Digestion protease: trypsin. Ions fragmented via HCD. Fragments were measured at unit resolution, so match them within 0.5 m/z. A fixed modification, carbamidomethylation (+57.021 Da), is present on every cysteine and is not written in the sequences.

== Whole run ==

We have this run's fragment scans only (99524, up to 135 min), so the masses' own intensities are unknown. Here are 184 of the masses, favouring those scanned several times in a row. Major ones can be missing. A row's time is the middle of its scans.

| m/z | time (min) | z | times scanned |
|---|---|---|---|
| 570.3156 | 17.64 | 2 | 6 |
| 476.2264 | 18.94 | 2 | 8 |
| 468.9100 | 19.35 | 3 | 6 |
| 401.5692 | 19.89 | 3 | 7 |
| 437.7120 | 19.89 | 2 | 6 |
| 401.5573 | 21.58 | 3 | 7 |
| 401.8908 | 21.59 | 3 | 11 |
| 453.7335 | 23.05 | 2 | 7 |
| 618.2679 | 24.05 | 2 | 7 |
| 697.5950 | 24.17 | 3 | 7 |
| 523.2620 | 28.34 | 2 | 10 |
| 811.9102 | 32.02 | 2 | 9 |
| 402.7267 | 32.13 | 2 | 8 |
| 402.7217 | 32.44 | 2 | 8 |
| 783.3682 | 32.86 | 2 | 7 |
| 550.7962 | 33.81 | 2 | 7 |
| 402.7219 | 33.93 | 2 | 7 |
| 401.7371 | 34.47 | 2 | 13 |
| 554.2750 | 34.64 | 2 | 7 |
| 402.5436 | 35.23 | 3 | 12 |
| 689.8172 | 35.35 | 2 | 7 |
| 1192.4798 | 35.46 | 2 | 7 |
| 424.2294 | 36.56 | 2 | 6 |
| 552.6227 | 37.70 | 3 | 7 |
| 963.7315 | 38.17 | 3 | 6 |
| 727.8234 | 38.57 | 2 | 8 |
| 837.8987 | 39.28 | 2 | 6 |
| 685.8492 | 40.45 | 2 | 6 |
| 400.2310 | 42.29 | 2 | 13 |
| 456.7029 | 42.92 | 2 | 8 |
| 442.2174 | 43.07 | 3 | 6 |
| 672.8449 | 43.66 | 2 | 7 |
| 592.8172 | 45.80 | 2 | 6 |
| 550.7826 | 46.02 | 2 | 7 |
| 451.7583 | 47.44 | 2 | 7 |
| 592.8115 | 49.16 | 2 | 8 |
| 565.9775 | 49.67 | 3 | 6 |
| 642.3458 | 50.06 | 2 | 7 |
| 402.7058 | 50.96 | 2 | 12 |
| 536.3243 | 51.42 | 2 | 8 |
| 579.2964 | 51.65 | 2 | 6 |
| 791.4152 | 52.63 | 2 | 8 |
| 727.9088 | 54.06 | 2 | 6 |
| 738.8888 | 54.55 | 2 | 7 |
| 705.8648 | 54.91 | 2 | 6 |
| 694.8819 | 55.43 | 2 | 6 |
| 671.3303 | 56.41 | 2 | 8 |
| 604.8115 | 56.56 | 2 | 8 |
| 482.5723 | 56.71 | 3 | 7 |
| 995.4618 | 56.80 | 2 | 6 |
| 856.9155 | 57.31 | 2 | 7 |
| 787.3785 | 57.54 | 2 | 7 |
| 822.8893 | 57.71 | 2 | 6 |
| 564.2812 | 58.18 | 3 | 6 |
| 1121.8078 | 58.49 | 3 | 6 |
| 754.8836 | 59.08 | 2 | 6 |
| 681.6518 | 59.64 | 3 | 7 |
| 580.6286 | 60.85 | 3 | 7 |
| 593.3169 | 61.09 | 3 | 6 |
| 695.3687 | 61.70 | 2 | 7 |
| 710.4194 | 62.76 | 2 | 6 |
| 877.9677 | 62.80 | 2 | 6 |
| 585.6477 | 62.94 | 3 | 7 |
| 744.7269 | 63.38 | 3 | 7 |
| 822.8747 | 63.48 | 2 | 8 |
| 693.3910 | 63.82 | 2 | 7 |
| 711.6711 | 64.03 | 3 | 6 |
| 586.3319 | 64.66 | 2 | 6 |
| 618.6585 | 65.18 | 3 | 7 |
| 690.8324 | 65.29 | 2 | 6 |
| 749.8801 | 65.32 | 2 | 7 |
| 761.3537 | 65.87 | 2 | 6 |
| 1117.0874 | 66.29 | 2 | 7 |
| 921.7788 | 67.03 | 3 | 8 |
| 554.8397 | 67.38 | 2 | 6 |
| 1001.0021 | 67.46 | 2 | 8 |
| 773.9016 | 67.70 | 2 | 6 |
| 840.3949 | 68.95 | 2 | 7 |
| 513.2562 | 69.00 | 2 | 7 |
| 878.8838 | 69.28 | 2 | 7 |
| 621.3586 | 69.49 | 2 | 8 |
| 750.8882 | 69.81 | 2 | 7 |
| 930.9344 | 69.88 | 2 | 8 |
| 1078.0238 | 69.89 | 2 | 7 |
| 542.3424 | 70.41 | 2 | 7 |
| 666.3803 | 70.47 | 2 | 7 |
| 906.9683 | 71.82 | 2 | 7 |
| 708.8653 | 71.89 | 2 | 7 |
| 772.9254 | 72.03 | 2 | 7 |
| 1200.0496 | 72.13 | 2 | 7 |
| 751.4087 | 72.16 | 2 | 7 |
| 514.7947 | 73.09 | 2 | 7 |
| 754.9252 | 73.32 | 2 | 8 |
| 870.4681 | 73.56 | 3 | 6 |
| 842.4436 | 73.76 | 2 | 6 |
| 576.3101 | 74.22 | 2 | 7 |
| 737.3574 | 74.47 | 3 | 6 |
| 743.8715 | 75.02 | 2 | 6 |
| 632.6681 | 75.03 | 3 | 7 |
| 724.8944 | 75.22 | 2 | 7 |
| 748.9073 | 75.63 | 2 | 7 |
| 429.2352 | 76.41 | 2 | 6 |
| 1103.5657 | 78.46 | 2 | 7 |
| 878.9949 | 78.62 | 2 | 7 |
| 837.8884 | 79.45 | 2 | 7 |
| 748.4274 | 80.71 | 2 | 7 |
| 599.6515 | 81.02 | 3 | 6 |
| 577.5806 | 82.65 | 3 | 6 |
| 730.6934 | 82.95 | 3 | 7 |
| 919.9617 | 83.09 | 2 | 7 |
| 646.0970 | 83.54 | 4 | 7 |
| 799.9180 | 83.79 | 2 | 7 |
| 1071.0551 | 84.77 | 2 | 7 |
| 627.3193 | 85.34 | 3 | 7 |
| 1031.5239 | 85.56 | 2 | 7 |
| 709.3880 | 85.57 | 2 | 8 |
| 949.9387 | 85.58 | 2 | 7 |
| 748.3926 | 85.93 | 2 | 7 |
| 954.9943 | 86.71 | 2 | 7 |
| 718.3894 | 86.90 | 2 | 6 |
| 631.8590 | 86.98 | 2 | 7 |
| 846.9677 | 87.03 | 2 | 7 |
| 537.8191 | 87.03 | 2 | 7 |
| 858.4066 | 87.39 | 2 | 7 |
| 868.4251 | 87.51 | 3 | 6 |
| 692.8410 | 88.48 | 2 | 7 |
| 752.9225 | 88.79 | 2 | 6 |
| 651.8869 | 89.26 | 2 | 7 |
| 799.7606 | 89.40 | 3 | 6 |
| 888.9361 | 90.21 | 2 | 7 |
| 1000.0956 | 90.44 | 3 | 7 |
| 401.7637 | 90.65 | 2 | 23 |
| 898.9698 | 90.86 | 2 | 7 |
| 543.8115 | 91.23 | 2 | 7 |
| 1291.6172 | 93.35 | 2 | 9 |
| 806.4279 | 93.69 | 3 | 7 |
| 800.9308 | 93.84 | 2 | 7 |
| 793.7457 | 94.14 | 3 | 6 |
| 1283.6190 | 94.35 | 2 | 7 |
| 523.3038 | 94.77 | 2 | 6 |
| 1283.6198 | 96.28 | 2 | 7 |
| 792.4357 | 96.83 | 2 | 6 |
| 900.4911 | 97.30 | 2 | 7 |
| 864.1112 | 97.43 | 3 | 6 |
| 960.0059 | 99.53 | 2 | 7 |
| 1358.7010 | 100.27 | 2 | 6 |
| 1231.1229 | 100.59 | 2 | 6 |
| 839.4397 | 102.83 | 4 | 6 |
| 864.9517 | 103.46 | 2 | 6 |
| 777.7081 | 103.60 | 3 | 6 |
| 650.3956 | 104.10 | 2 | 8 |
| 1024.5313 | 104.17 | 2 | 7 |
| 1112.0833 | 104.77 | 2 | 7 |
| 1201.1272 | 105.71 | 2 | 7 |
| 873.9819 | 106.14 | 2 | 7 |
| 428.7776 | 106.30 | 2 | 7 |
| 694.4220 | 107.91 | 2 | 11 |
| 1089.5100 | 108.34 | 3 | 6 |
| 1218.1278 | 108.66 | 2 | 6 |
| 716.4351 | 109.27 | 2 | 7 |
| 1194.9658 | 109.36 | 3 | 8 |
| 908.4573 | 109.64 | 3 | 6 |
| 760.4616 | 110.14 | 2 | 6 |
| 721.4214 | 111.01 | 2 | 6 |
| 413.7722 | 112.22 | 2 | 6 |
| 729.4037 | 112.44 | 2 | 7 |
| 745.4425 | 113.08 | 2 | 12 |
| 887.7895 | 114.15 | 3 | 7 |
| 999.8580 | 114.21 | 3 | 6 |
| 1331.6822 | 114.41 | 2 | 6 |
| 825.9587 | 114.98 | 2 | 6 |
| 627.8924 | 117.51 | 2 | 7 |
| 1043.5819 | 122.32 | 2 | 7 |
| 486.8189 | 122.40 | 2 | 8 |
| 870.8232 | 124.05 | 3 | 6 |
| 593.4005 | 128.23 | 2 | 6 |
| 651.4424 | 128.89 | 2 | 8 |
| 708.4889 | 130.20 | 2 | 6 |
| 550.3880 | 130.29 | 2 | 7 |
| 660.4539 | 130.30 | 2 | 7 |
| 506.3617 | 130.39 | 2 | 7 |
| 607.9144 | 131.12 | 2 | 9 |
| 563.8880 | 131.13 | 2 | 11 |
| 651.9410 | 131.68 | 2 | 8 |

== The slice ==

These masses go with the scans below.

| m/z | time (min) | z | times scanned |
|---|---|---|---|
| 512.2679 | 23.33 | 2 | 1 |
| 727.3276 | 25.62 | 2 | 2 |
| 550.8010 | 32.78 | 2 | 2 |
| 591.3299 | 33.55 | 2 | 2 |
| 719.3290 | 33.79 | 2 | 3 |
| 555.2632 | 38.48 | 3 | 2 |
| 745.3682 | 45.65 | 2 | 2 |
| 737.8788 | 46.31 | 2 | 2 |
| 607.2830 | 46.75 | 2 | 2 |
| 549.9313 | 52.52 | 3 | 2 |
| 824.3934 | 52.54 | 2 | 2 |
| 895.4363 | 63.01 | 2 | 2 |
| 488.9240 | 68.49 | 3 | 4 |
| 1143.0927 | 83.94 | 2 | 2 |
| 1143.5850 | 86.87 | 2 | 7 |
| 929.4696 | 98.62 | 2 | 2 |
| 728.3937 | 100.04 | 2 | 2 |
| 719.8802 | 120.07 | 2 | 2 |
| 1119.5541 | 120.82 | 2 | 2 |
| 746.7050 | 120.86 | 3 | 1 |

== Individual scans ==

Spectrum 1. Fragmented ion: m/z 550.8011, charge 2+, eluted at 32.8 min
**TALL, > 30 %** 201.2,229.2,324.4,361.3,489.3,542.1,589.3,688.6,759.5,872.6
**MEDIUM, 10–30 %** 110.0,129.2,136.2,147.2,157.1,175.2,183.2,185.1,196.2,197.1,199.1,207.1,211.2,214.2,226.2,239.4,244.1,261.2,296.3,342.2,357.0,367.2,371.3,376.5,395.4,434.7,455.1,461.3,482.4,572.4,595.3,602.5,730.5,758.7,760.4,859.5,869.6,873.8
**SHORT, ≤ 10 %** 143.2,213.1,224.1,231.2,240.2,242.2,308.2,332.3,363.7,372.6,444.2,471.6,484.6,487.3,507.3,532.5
ID: EVIAVQEANK
Match confidence: firm
Annotation:
a2+ 201.2
y7+ 759.5
y8+ 872.6
b2+ 229.2
precursor-H2O++ 542.1
y5+ 589.3
y6+ 688.6
y1-H2O+ 129.2
b2-H2O+ 211.2
y2+ 261.2
y4+ 461.3
y1+ 147.2
b4-H2O+ 395.4
y7+ M+1 760.4
y2-NH3+ 244.1
y8+ M+1 873.8
b3+ 342.2
y3+ 332.3

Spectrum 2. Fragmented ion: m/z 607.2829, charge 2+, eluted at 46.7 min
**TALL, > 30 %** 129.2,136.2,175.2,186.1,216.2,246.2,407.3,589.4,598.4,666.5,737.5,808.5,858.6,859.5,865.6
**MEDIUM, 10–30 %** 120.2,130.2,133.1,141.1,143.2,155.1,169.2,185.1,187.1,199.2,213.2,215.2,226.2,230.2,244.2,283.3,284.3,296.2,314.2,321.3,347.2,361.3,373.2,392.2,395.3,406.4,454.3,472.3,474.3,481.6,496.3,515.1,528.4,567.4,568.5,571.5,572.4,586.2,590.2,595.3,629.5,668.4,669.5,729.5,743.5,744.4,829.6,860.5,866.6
ID: GGAYGAAASFDAR
Match confidence: firm
Annotation:
Y immonium 136.2
y9+ 865.6
y2+ 246.2
y7+ 737.5
y6+ 666.5
y1+ 175.2
precursor-H2O++ 598.4
b3+ 186.1
y8+ 808.5
y9+ M+1 866.6
b5+ 406.4
y5+ 595.3
F immonium 120.2
y3+ 361.3
a4+ 321.3

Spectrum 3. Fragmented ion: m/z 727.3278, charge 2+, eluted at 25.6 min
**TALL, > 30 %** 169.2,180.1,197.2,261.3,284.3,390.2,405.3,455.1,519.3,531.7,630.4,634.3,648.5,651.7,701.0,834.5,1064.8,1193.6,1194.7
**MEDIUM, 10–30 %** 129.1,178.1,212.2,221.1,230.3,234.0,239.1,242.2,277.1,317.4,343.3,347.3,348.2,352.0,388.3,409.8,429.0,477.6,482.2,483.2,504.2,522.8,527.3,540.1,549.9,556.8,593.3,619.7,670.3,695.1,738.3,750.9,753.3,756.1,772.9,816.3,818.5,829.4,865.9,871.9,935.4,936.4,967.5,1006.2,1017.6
ID: LM(ox)EETADGSVGSNK
Match confidence: firm
Annotation:
y2+ or b2+ 261.3
y12+ 1193.6
y11+ 1064.8
y9+ 834.5
y7+ 648.5
y12+ M+1 1194.7
y4+ 405.3
b3+ 390.2
b4+ 519.3
y10+ 935.4
y4-NH3+ 388.3
y5+ 504.2

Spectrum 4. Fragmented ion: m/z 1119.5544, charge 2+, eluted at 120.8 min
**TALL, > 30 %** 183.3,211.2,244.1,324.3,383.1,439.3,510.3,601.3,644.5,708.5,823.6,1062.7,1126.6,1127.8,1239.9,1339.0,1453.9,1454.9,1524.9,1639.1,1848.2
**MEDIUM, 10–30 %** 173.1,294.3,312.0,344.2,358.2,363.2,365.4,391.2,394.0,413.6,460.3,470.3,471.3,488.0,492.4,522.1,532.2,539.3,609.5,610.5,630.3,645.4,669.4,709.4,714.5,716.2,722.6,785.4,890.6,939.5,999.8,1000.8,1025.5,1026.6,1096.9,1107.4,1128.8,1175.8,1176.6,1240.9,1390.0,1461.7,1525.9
ID: DGAFPLLADVITSDDPM(ox)VAFK
Match confidence: firm
Annotation:
b3+ 244.1
y6+ 708.5
y10+ 1126.6
y14+ 1524.9
y13+ 1453.9
y11+ 1239.9
y17+ 1848.2
y12+ 1339.0
y7+ 823.6
y10+ M+1 1127.8
b6+ 601.3
y13+ M+1 1454.9
y14+ M+1 1525.9
b8+ 785.4
y3+ 365.4
y9+ 1025.5
y11+ M+1 1240.9
b2+ 173.1
y2+ 294.3
b4+ 391.2
b10+ 999.8
y6+ M+1 709.4
b5-H2O+ 470.3
a5+ 460.3
b7+ 714.5
y9+ M+1 1026.6
b10+ M+1 1000.8
a4+ 363.2

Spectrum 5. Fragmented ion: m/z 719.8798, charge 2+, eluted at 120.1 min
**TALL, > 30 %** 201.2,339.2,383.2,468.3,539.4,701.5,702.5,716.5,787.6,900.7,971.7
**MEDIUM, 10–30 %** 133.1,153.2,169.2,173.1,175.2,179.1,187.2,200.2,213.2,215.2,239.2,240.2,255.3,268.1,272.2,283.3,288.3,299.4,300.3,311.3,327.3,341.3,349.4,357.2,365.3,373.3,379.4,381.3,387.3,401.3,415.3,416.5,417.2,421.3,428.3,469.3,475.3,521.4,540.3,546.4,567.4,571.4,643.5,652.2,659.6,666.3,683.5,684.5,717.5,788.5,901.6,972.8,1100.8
ID: (pyro)-QGVAEALAGLEELR
Match confidence: firm
Annotation:
y6+ 716.5
y7+ 787.6
y9+ 971.7
b6+ 539.4
y8+ 900.7
b5+ 468.3
b4+ 339.2
y6+ M+1 717.5
y4+ 546.4
b3+ 268.1
y2+ 288.3
a4+ 311.3
y5+ 659.6
a3+ 240.2
y1+ 175.2
y8+ M+1 901.6
b6-H2O+ 521.4
y9+ M+1 972.8
y3+ 417.2
y7+ M+1 788.5
b5+ M+1 469.3
y10+ 1100.8
b6+ M+1 540.3
b2+ 169.2

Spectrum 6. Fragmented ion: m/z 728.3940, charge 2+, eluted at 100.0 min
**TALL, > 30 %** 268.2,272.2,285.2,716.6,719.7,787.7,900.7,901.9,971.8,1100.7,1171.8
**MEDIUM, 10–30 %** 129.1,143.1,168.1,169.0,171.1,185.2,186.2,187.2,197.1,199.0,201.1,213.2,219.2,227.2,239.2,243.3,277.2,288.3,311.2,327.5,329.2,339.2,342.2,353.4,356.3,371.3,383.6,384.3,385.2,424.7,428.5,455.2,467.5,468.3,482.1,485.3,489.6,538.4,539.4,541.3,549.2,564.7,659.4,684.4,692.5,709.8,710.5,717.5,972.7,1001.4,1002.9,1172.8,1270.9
Compared with scan 5, this peptide measures about 17.03 Da heavier. Recurring here: that scan's y2+, y5+, y6+, y7+, y8+, y9+ and y10+. Shifted by that mass: scan 5's b3+ to 285.2, b4+ to 356.3, b5+ to 485.3.
ID: QGVAEALAGLEELR
Match confidence: firm
Annotation:
y7+ 787.7
y11+ 1171.8
y9+ 971.8
b3+ 285.2
precursor-H2O++ 719.7
y8+ 900.7
y6+ 716.6
y10+ 1100.7
y8+ M+1 901.9
b3-NH3+ 268.2
b6-NH3+ 539.4
y11+ M+1 1172.8
b5-NH3+ 468.3
y9+ M+1 972.7
y2+ 288.3
b2-H2O+ 168.1
y6+ M+1 717.5
b4-NH3+ 339.2
y12+ 1270.9
y5+ 659.4
b4+ 356.3
b5+ 485.3
b5-H2O+ 467.5
b6-H2O+ 538.4

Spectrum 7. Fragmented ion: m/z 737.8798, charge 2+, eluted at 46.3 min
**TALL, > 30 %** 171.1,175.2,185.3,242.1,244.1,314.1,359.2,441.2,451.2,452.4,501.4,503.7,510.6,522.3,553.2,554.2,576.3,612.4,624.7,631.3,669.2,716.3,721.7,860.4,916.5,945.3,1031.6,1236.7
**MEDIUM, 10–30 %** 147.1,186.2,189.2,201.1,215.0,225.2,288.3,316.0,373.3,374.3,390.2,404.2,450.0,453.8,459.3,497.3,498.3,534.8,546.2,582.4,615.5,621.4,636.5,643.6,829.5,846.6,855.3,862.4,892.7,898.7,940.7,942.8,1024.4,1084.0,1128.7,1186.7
ID: LATSADAETIAQQR
Match confidence: firm
Annotation:
y6+ 716.3
y8+ 916.5
y9+ 1031.6
y1+ 175.2
b2+ 185.3
b9+ 860.4
b7-H2O+ 612.4
b4+ 373.3
y5+ 615.5

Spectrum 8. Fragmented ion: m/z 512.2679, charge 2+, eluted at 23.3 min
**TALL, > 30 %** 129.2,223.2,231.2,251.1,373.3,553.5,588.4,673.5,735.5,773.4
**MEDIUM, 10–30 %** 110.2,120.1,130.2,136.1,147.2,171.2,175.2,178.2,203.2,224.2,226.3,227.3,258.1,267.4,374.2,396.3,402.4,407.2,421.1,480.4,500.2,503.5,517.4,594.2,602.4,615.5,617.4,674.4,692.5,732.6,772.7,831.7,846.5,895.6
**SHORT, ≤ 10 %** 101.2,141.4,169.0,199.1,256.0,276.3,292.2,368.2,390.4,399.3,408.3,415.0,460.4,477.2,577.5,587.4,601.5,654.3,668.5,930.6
ID: KYDPM(ox)VVR
Match confidence: good
Annotation:
y3+ 373.3
y5+ 617.4
y7+ 895.6
y6+ or b6-H2O+ 732.6
b3+ 407.2
y1+ 175.2
precursor-H2O++ 503.5
Y immonium 136.1
y3+ M+1 374.2
b2+ 292.2
a1+ 101.2

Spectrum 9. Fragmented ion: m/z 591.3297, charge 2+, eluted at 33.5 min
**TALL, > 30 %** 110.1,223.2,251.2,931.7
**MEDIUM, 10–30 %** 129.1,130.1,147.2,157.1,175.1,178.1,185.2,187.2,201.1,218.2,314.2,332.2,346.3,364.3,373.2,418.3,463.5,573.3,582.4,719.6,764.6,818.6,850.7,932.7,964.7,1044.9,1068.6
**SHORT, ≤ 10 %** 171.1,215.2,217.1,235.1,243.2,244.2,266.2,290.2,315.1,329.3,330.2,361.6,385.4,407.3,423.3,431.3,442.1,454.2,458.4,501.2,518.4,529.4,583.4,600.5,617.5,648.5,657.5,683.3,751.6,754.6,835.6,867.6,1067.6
ID: HILVATEAEAK
Match confidence: firm
Annotation:
y9+ 931.7
a2+ 223.2
b2+ 251.2
y7+ 719.6
b3+ 364.3
y9+ M+1 932.7
y2+ 218.2
b3-H2O+ 346.3
y8+ 818.6
y10+ 1044.9
y1-H2O+ 129.1
y4+ 418.3
b4+ 463.5
y1+ 147.2
precursor-H2O++ 582.4
b7+ 764.6
b9+ 964.7
y6+ 648.5
b6-H2O+ 617.5
b8+ 835.6
y5-H2O+ 529.4
y3-H2O+ 329.3
b10++ 518.4

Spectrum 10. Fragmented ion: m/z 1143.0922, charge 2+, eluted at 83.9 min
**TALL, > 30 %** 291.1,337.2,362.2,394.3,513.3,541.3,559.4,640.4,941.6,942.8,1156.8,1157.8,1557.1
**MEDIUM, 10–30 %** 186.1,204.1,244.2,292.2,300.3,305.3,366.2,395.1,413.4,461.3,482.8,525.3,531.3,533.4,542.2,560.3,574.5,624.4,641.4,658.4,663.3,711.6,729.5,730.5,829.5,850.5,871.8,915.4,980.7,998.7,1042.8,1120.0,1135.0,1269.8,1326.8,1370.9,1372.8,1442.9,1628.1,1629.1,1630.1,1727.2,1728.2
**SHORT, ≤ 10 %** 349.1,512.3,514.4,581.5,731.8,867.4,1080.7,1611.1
ID: EPQGFVADATINTPNGVLVASGK
Match confidence: firm
Annotation:
b5-H2O+ 541.3
b4-H2O+ 394.3
y10+ 941.6
b6-H2O+ 640.4
y4+ 362.2
y12+ 1156.8
b3-H2O+ 337.2
y3+ 291.1
b5+ 559.4
y16+ 1557.1
b5-H2O+ M+1 542.2
b6+ 658.4
y8+ 730.5
y6+ 574.5
y5+ 461.3
y13+ 1269.8
y11+ 1042.8
y2+ 204.1
b13-H2O+ 1326.8
b5+ M+1 560.3
y14+ 1370.9
a5+ 531.3
b9+ 915.4
b7+ 729.5

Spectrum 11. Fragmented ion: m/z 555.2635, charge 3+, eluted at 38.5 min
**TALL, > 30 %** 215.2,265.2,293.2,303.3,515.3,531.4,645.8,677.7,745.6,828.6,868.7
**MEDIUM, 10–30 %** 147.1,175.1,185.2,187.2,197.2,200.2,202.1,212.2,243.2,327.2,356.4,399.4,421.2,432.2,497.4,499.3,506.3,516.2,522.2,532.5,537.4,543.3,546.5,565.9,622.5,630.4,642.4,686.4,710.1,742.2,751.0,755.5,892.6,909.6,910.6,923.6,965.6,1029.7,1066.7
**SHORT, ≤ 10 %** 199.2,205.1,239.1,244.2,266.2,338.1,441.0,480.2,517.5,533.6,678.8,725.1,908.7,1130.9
ID: YEQLTHM(ox)DVVEQR
Match confidence: firm
Annotation:
a2+ 265.2
y2+ 303.3
b2+ 293.2
y4+ 531.4
b12++ or y6+ 745.6
y8++ 515.3
y3+ 432.2
y7+ 892.6
y1+ 175.1
y9++ 565.9
y11++ 686.4
y10++ 622.5
y8+ 1029.7
b3+ 421.2
y5+ 630.4
y12++ 751.0
y4+ M+1 532.5

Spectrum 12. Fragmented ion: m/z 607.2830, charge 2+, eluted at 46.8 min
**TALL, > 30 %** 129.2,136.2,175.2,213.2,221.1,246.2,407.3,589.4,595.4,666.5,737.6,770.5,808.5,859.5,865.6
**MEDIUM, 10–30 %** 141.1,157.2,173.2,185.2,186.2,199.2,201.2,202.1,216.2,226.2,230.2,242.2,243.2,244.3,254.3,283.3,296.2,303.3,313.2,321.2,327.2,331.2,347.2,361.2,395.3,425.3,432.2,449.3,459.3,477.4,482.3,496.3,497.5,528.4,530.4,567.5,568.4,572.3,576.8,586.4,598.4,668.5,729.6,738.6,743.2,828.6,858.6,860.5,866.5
Same precursor as scan 2 and at about the same time. Recurring here: scan 2's y1+, y2+, y3+, y5+, y6+, y7+, y8+ and y9+.
ID: GGAYGAAASFDAR
Match confidence: firm
Annotation:
y9+ 865.6
Y immonium 136.2
y2+ 246.2
y1+ 175.2
y7+ 737.6
y8+ 808.5
y6+ 666.5
y5+ 595.4
b3+ 186.2
a4+ 321.2
y3+ 361.2
precursor-H2O++ 598.4
y9+ M+1 866.5
b4-H2O+ 331.2
b6-H2O+ 459.3
y1-H2O+ 157.2
b6+ 477.4
y7+ M+1 738.6
b7-H2O+ 530.4

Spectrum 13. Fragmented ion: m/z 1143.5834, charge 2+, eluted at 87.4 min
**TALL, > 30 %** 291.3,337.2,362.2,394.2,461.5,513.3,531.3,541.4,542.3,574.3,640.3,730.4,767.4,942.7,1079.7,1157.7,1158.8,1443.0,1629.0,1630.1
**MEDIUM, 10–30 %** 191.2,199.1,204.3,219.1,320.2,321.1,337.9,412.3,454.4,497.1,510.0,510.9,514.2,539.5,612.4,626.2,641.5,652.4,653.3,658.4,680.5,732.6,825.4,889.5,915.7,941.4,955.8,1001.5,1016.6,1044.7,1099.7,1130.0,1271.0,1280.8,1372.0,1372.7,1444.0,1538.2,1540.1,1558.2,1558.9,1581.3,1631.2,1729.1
Compared with scan 10, the neutral mass is about 0.98 Da heavier. The peaks in common include that scan's b6+, b9+, y2+, y3+, y4+, y5+, y6+ and y8+.
ID: EPQGFVADATINTPN(deam)GVLVASGK
Match confidence: good
Annotation:
y10+ 942.7
b4-H2O+ 394.2
y4+ 362.2
b5-H2O+ 541.4
y3+ 291.3
b6-H2O+ 640.3
y15+ 1443.0
b3-H2O+ 337.2
y12+ 1157.7
y5+ 461.5
y8+ 730.4
y17+ 1629.0
y17+ M+1 1630.1
y12+ M+1 1158.8
y6+ 574.3
a5+ 531.3
b9+ 915.7
y2+ 204.3
y14+ 1372.0
y13+ 1271.0
b10+ 1016.6
y15+ M+1 1444.0
b6+ 658.4
a2+ 199.1
b4+ 412.3

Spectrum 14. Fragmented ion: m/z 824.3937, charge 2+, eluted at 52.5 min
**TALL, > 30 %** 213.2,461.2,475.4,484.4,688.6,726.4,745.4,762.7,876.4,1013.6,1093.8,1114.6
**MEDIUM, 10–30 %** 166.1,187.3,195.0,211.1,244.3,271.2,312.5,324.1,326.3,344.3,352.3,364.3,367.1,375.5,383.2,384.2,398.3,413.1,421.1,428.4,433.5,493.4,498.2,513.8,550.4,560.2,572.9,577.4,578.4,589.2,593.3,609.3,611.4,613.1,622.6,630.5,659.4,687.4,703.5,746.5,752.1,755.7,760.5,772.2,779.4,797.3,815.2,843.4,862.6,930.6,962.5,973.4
Compared with scan 11, the neutral mass is about 16.00 Da lighter. Shared peaks include that scan's b3+ and y5+. Shifted by that mass: that scan's y7+ to 876.4, y8+ to 1013.6.
ID: YEQLTHMDVVEQR
Match confidence: firm
Annotation:
y9+ 1114.6
y8+ 1013.6
y7+ 876.4
y6+ 745.4
b3+ 421.1
y5+ 630.5
b6+ 772.2

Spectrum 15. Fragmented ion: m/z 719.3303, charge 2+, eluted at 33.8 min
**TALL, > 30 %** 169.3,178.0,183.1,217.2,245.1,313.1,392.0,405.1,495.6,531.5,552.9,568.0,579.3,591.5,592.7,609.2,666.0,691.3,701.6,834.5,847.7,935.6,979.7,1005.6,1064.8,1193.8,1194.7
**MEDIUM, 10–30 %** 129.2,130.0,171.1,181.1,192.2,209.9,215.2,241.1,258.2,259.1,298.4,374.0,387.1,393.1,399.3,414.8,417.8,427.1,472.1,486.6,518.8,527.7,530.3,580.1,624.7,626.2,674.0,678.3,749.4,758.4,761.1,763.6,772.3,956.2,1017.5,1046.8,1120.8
Relative to scan 3, the neutral mass is about 16.00 Da lighter. Recurring here: that scan's y4+, y9+, y10+, y11+ and y12+.
ID: LMEETADGSVGSNK
Match confidence: firm
Annotation:
a2+ 217.2
y12+ 1193.8
y11+ 1064.8
y12+ M+1 1194.7
y10+ 935.6
b2+ 245.1
y6+ 591.5
y4+ 405.1
y9+ 834.5
y8+ 763.6
y9++ 417.8
y1-H2O+ 129.2

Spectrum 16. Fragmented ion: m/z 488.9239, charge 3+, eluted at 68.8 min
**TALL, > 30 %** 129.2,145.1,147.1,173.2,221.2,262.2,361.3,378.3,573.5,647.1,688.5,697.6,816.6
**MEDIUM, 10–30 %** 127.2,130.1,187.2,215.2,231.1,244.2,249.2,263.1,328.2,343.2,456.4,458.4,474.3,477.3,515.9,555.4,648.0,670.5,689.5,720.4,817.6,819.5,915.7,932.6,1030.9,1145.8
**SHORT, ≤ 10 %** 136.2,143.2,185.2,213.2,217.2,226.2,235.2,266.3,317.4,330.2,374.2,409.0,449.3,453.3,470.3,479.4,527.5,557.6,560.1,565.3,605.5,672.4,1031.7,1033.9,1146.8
ID: ATFDDVKDVIVDK
Match confidence: firm
Annotation:
y11++ 647.1
a2+ 145.1
y1-H2O+ 129.2
y2+ 262.2
y6+ 688.5
y5+ 573.5
y3+ 361.3
y1+ 147.1
y7+ 816.6
y12++ 697.6
b2+ 173.2
y4+ 474.3
y9++ 515.9
y8++ 458.4
y8+ 915.7
y5-H2O+ 555.4
y4-H2O+ 456.4
y7+ M+1 817.6
y2-H2O+ 244.2
y6-H2O+ 670.5
y3-H2O+ 343.2
y6+ M+1 689.5
y7++ 409.0

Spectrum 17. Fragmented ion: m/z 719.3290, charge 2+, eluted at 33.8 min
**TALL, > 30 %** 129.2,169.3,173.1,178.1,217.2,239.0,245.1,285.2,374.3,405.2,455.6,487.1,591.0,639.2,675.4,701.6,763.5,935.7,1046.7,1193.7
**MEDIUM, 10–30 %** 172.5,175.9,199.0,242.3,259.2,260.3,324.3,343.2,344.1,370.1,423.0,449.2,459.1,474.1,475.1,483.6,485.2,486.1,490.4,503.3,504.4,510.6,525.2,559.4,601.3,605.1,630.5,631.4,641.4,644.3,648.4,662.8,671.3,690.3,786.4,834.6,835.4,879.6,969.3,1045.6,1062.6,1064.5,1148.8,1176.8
The same precursor as scan 15 and at about the same time. The peaks in common include scan 15's b2+, y4+, y8+, y9+, y10+, y11+ and y12+.
ID: LMEETADGSVGSNK
Match confidence: firm
Annotation:
y8+ 763.5
a2+ 217.2
y12+ 1193.7
b6+ 675.4
b2+ 245.1
y4+ 405.2
y10+ 935.7
y1-H2O+ 129.2
b3+ 374.3
b4-H2O+ 485.2
y9+ 834.6
b4+ 503.3
y7+ 648.4
y7-NH3+ 631.4
y13++ 662.8
y11+ 1064.5
y7-H2O+ 630.5

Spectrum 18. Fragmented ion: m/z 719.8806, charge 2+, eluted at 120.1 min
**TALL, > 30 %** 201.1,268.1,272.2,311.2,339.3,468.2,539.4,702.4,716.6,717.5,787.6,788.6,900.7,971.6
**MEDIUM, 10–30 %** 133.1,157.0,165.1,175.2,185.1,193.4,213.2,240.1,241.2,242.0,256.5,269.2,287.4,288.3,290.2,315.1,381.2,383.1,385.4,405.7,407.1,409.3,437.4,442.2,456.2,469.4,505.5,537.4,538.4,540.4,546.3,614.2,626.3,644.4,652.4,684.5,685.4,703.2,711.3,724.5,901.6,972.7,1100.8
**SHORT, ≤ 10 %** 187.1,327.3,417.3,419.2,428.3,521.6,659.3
The same precursor as scan 5 and at about the same time. Recurring here: scan 5's y3+, y4+, y5+, y6+, y7+, y8+, y9+ and y10+.
ID: (pyro)-QGVAEALAGLEELR
Match confidence: firm
Annotation:
y7+ 787.6
b6+ 539.4
y6+ 716.6
y8+ 900.7
y9+ 971.6
b5+ 468.2
y7+ M+1 788.6
y6+ M+1 717.5
b4+ 339.3
b3+ 268.1
b7+ 652.4
y9+ M+1 972.7
b5+ M+1 469.4
y4+ 546.3
y2+ 288.3
b6+ M+1 540.4
y1+ 175.2
y8+ M+1 901.6
y10+ 1100.8
y5+ 659.3
y3+ 417.3

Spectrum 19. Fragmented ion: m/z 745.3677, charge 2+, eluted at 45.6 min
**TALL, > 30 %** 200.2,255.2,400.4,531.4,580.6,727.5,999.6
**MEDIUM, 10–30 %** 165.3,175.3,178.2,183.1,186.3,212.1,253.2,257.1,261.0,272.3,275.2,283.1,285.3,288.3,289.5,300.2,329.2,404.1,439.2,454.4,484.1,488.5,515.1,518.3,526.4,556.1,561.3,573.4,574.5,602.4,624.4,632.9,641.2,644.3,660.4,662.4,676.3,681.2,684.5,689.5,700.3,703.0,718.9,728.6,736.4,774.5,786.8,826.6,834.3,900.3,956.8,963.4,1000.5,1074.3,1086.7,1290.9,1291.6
ID: AQGFSPSVNAPETGK
Match confidence: firm
Annotation:
y10+ 999.6
y5+ 531.4
b2+ 200.2
y10+ M+1 1000.5
y3-NH3+ 288.3
y6+ 602.4
y2-H2O+ 186.3
b3+ 257.1
y11+ 1086.7
b8+ 774.5
precursor-H2O++ 736.4
b2-NH3+ 183.1

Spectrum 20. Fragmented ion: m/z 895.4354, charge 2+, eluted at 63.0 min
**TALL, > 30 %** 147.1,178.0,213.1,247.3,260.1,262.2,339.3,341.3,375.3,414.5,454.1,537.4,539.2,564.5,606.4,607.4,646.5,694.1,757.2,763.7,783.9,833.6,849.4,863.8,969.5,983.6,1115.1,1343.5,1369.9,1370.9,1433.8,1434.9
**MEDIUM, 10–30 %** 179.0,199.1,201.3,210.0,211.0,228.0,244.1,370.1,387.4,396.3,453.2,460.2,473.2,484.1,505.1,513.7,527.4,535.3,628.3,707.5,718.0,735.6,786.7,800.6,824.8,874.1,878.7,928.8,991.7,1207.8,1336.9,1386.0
ID: EVQPDQM(ox)INISGSLDK
Match confidence: good
Annotation:
y13+ 1433.8
y6+ 606.4
y13+ M+1 1434.9
b3-H2O+ 339.3
y8+ 833.6
y2+ 262.2
y3+ 375.3
y1+ 147.1
a2+ 201.3
y2-H2O+ 244.1
y12+ 1336.9

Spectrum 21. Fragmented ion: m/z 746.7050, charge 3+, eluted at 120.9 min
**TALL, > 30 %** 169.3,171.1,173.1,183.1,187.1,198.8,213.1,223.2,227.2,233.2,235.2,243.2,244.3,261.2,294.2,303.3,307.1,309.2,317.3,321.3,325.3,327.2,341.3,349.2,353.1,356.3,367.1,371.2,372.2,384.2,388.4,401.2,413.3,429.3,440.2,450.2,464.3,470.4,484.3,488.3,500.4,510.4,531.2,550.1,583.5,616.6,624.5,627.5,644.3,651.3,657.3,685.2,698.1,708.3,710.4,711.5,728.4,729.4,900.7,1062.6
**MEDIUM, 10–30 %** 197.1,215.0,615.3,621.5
Same neutral mass as scan 4, at another charge and at about the same time. Shared peaks include scan 4's b2+, b3+, y2+ and y6+.
ID: DGAFPLLADVITSDDPM(ox)VAFK
Match confidence: good
Annotation:
b2+ 173.1
y6+ 708.3
b3+ 244.3
y4+ 464.3
b5+ 488.3
b10++ 500.4
y2+ 294.2

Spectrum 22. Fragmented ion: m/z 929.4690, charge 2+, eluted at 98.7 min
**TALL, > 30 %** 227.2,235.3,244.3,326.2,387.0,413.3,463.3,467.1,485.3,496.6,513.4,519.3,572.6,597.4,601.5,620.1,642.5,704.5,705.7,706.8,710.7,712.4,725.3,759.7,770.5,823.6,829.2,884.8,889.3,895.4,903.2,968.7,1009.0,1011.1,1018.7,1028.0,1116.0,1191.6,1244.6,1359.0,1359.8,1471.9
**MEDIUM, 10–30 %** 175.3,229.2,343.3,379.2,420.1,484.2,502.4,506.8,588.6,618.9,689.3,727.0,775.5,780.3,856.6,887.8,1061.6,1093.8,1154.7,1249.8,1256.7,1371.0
ID: SGEILNLIENASDQAQR
Match confidence: firm
Annotation:
y9+ 1018.7
b6-NH3+ 597.4
y12+ 1359.0
b4+ 387.0
y8+ 889.3
y12+ M+1 1359.8
y13+ 1471.9
y6+ 704.5
y11+ 1244.6
b11+ 1154.7
y4-H2O+ 484.2
y1+ 175.3
y4+ 502.4
y7+ 775.5

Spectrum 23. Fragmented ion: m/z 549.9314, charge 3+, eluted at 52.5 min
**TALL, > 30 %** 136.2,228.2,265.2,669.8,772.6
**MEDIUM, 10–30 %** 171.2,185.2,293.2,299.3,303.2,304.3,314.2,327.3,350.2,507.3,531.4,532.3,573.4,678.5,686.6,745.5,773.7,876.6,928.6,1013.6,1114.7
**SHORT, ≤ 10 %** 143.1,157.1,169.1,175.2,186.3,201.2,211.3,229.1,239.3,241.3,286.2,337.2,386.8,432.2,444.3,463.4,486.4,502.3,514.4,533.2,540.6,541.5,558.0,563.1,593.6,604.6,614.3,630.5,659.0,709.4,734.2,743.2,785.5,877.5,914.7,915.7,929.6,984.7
Same neutral mass as scan 14, at another charge and at about the same time. Recurring here: scan 14's b6+, y5+, y6+, y7+, y8+ and y9+.
ID: YEQLTHMDVVEQR
Match confidence: firm
Annotation:
b6+ 772.6
Y immonium 136.2
a2+ 265.2
y7+ 876.6
y2+ 303.2
y4+ 531.4
y6+ 745.5
b6+ M+1 773.7
y8++ 507.3
b2+ 293.2
y11++ 678.5
y8+ 1013.6
y9+ 1114.7
y12-H2O++ 734.2
y12++ 743.2
y5+ 630.5
b6++ 386.8
y3+ 432.2
y7+ M+1 877.5
y2-NH3+ 286.2
y9++ 558.0
y1+ 175.2
y4-NH3+ 514.4

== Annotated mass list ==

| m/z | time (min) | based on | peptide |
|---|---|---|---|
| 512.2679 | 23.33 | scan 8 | KYDPM(ox)VVR |
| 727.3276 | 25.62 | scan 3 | LM(ox)EETADGSVGSNK |
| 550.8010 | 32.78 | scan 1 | EVIAVQEANK |
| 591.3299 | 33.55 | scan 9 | HILVATEAEAK |
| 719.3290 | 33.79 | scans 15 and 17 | LMEETADGSVGSNK |
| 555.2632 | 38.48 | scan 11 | YEQLTHM(ox)DVVEQR |
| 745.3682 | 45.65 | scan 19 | AQGFSPSVNAPETGK |
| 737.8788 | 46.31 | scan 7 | LATSADAETIAQQR |
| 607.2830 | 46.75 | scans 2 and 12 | GGAYGAAASFDAR |
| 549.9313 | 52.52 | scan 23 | YEQLTHMDVVEQR |
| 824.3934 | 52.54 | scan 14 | YEQLTHMDVVEQR |
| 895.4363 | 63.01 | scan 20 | EVQPDQM(ox)INISGSLDK |
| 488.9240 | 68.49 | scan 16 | ATFDDVKDVIVDK |
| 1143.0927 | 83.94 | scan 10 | EPQGFVADATINTPNGVLVASGK |
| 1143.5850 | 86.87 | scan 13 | EPQGFVADATINTPN(deam)GVLVASGK |
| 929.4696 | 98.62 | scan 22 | SGEILNLIENASDQAQR |
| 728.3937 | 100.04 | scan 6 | QGVAEALAGLEELR |
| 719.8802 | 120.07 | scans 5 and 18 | (pyro)-QGVAEALAGLEELR |
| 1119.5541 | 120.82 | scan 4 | DGAFPLLADVITSDDPM(ox)VAFK |
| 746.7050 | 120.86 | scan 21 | DGAFPLLADVITSDDPM(ox)VAFK |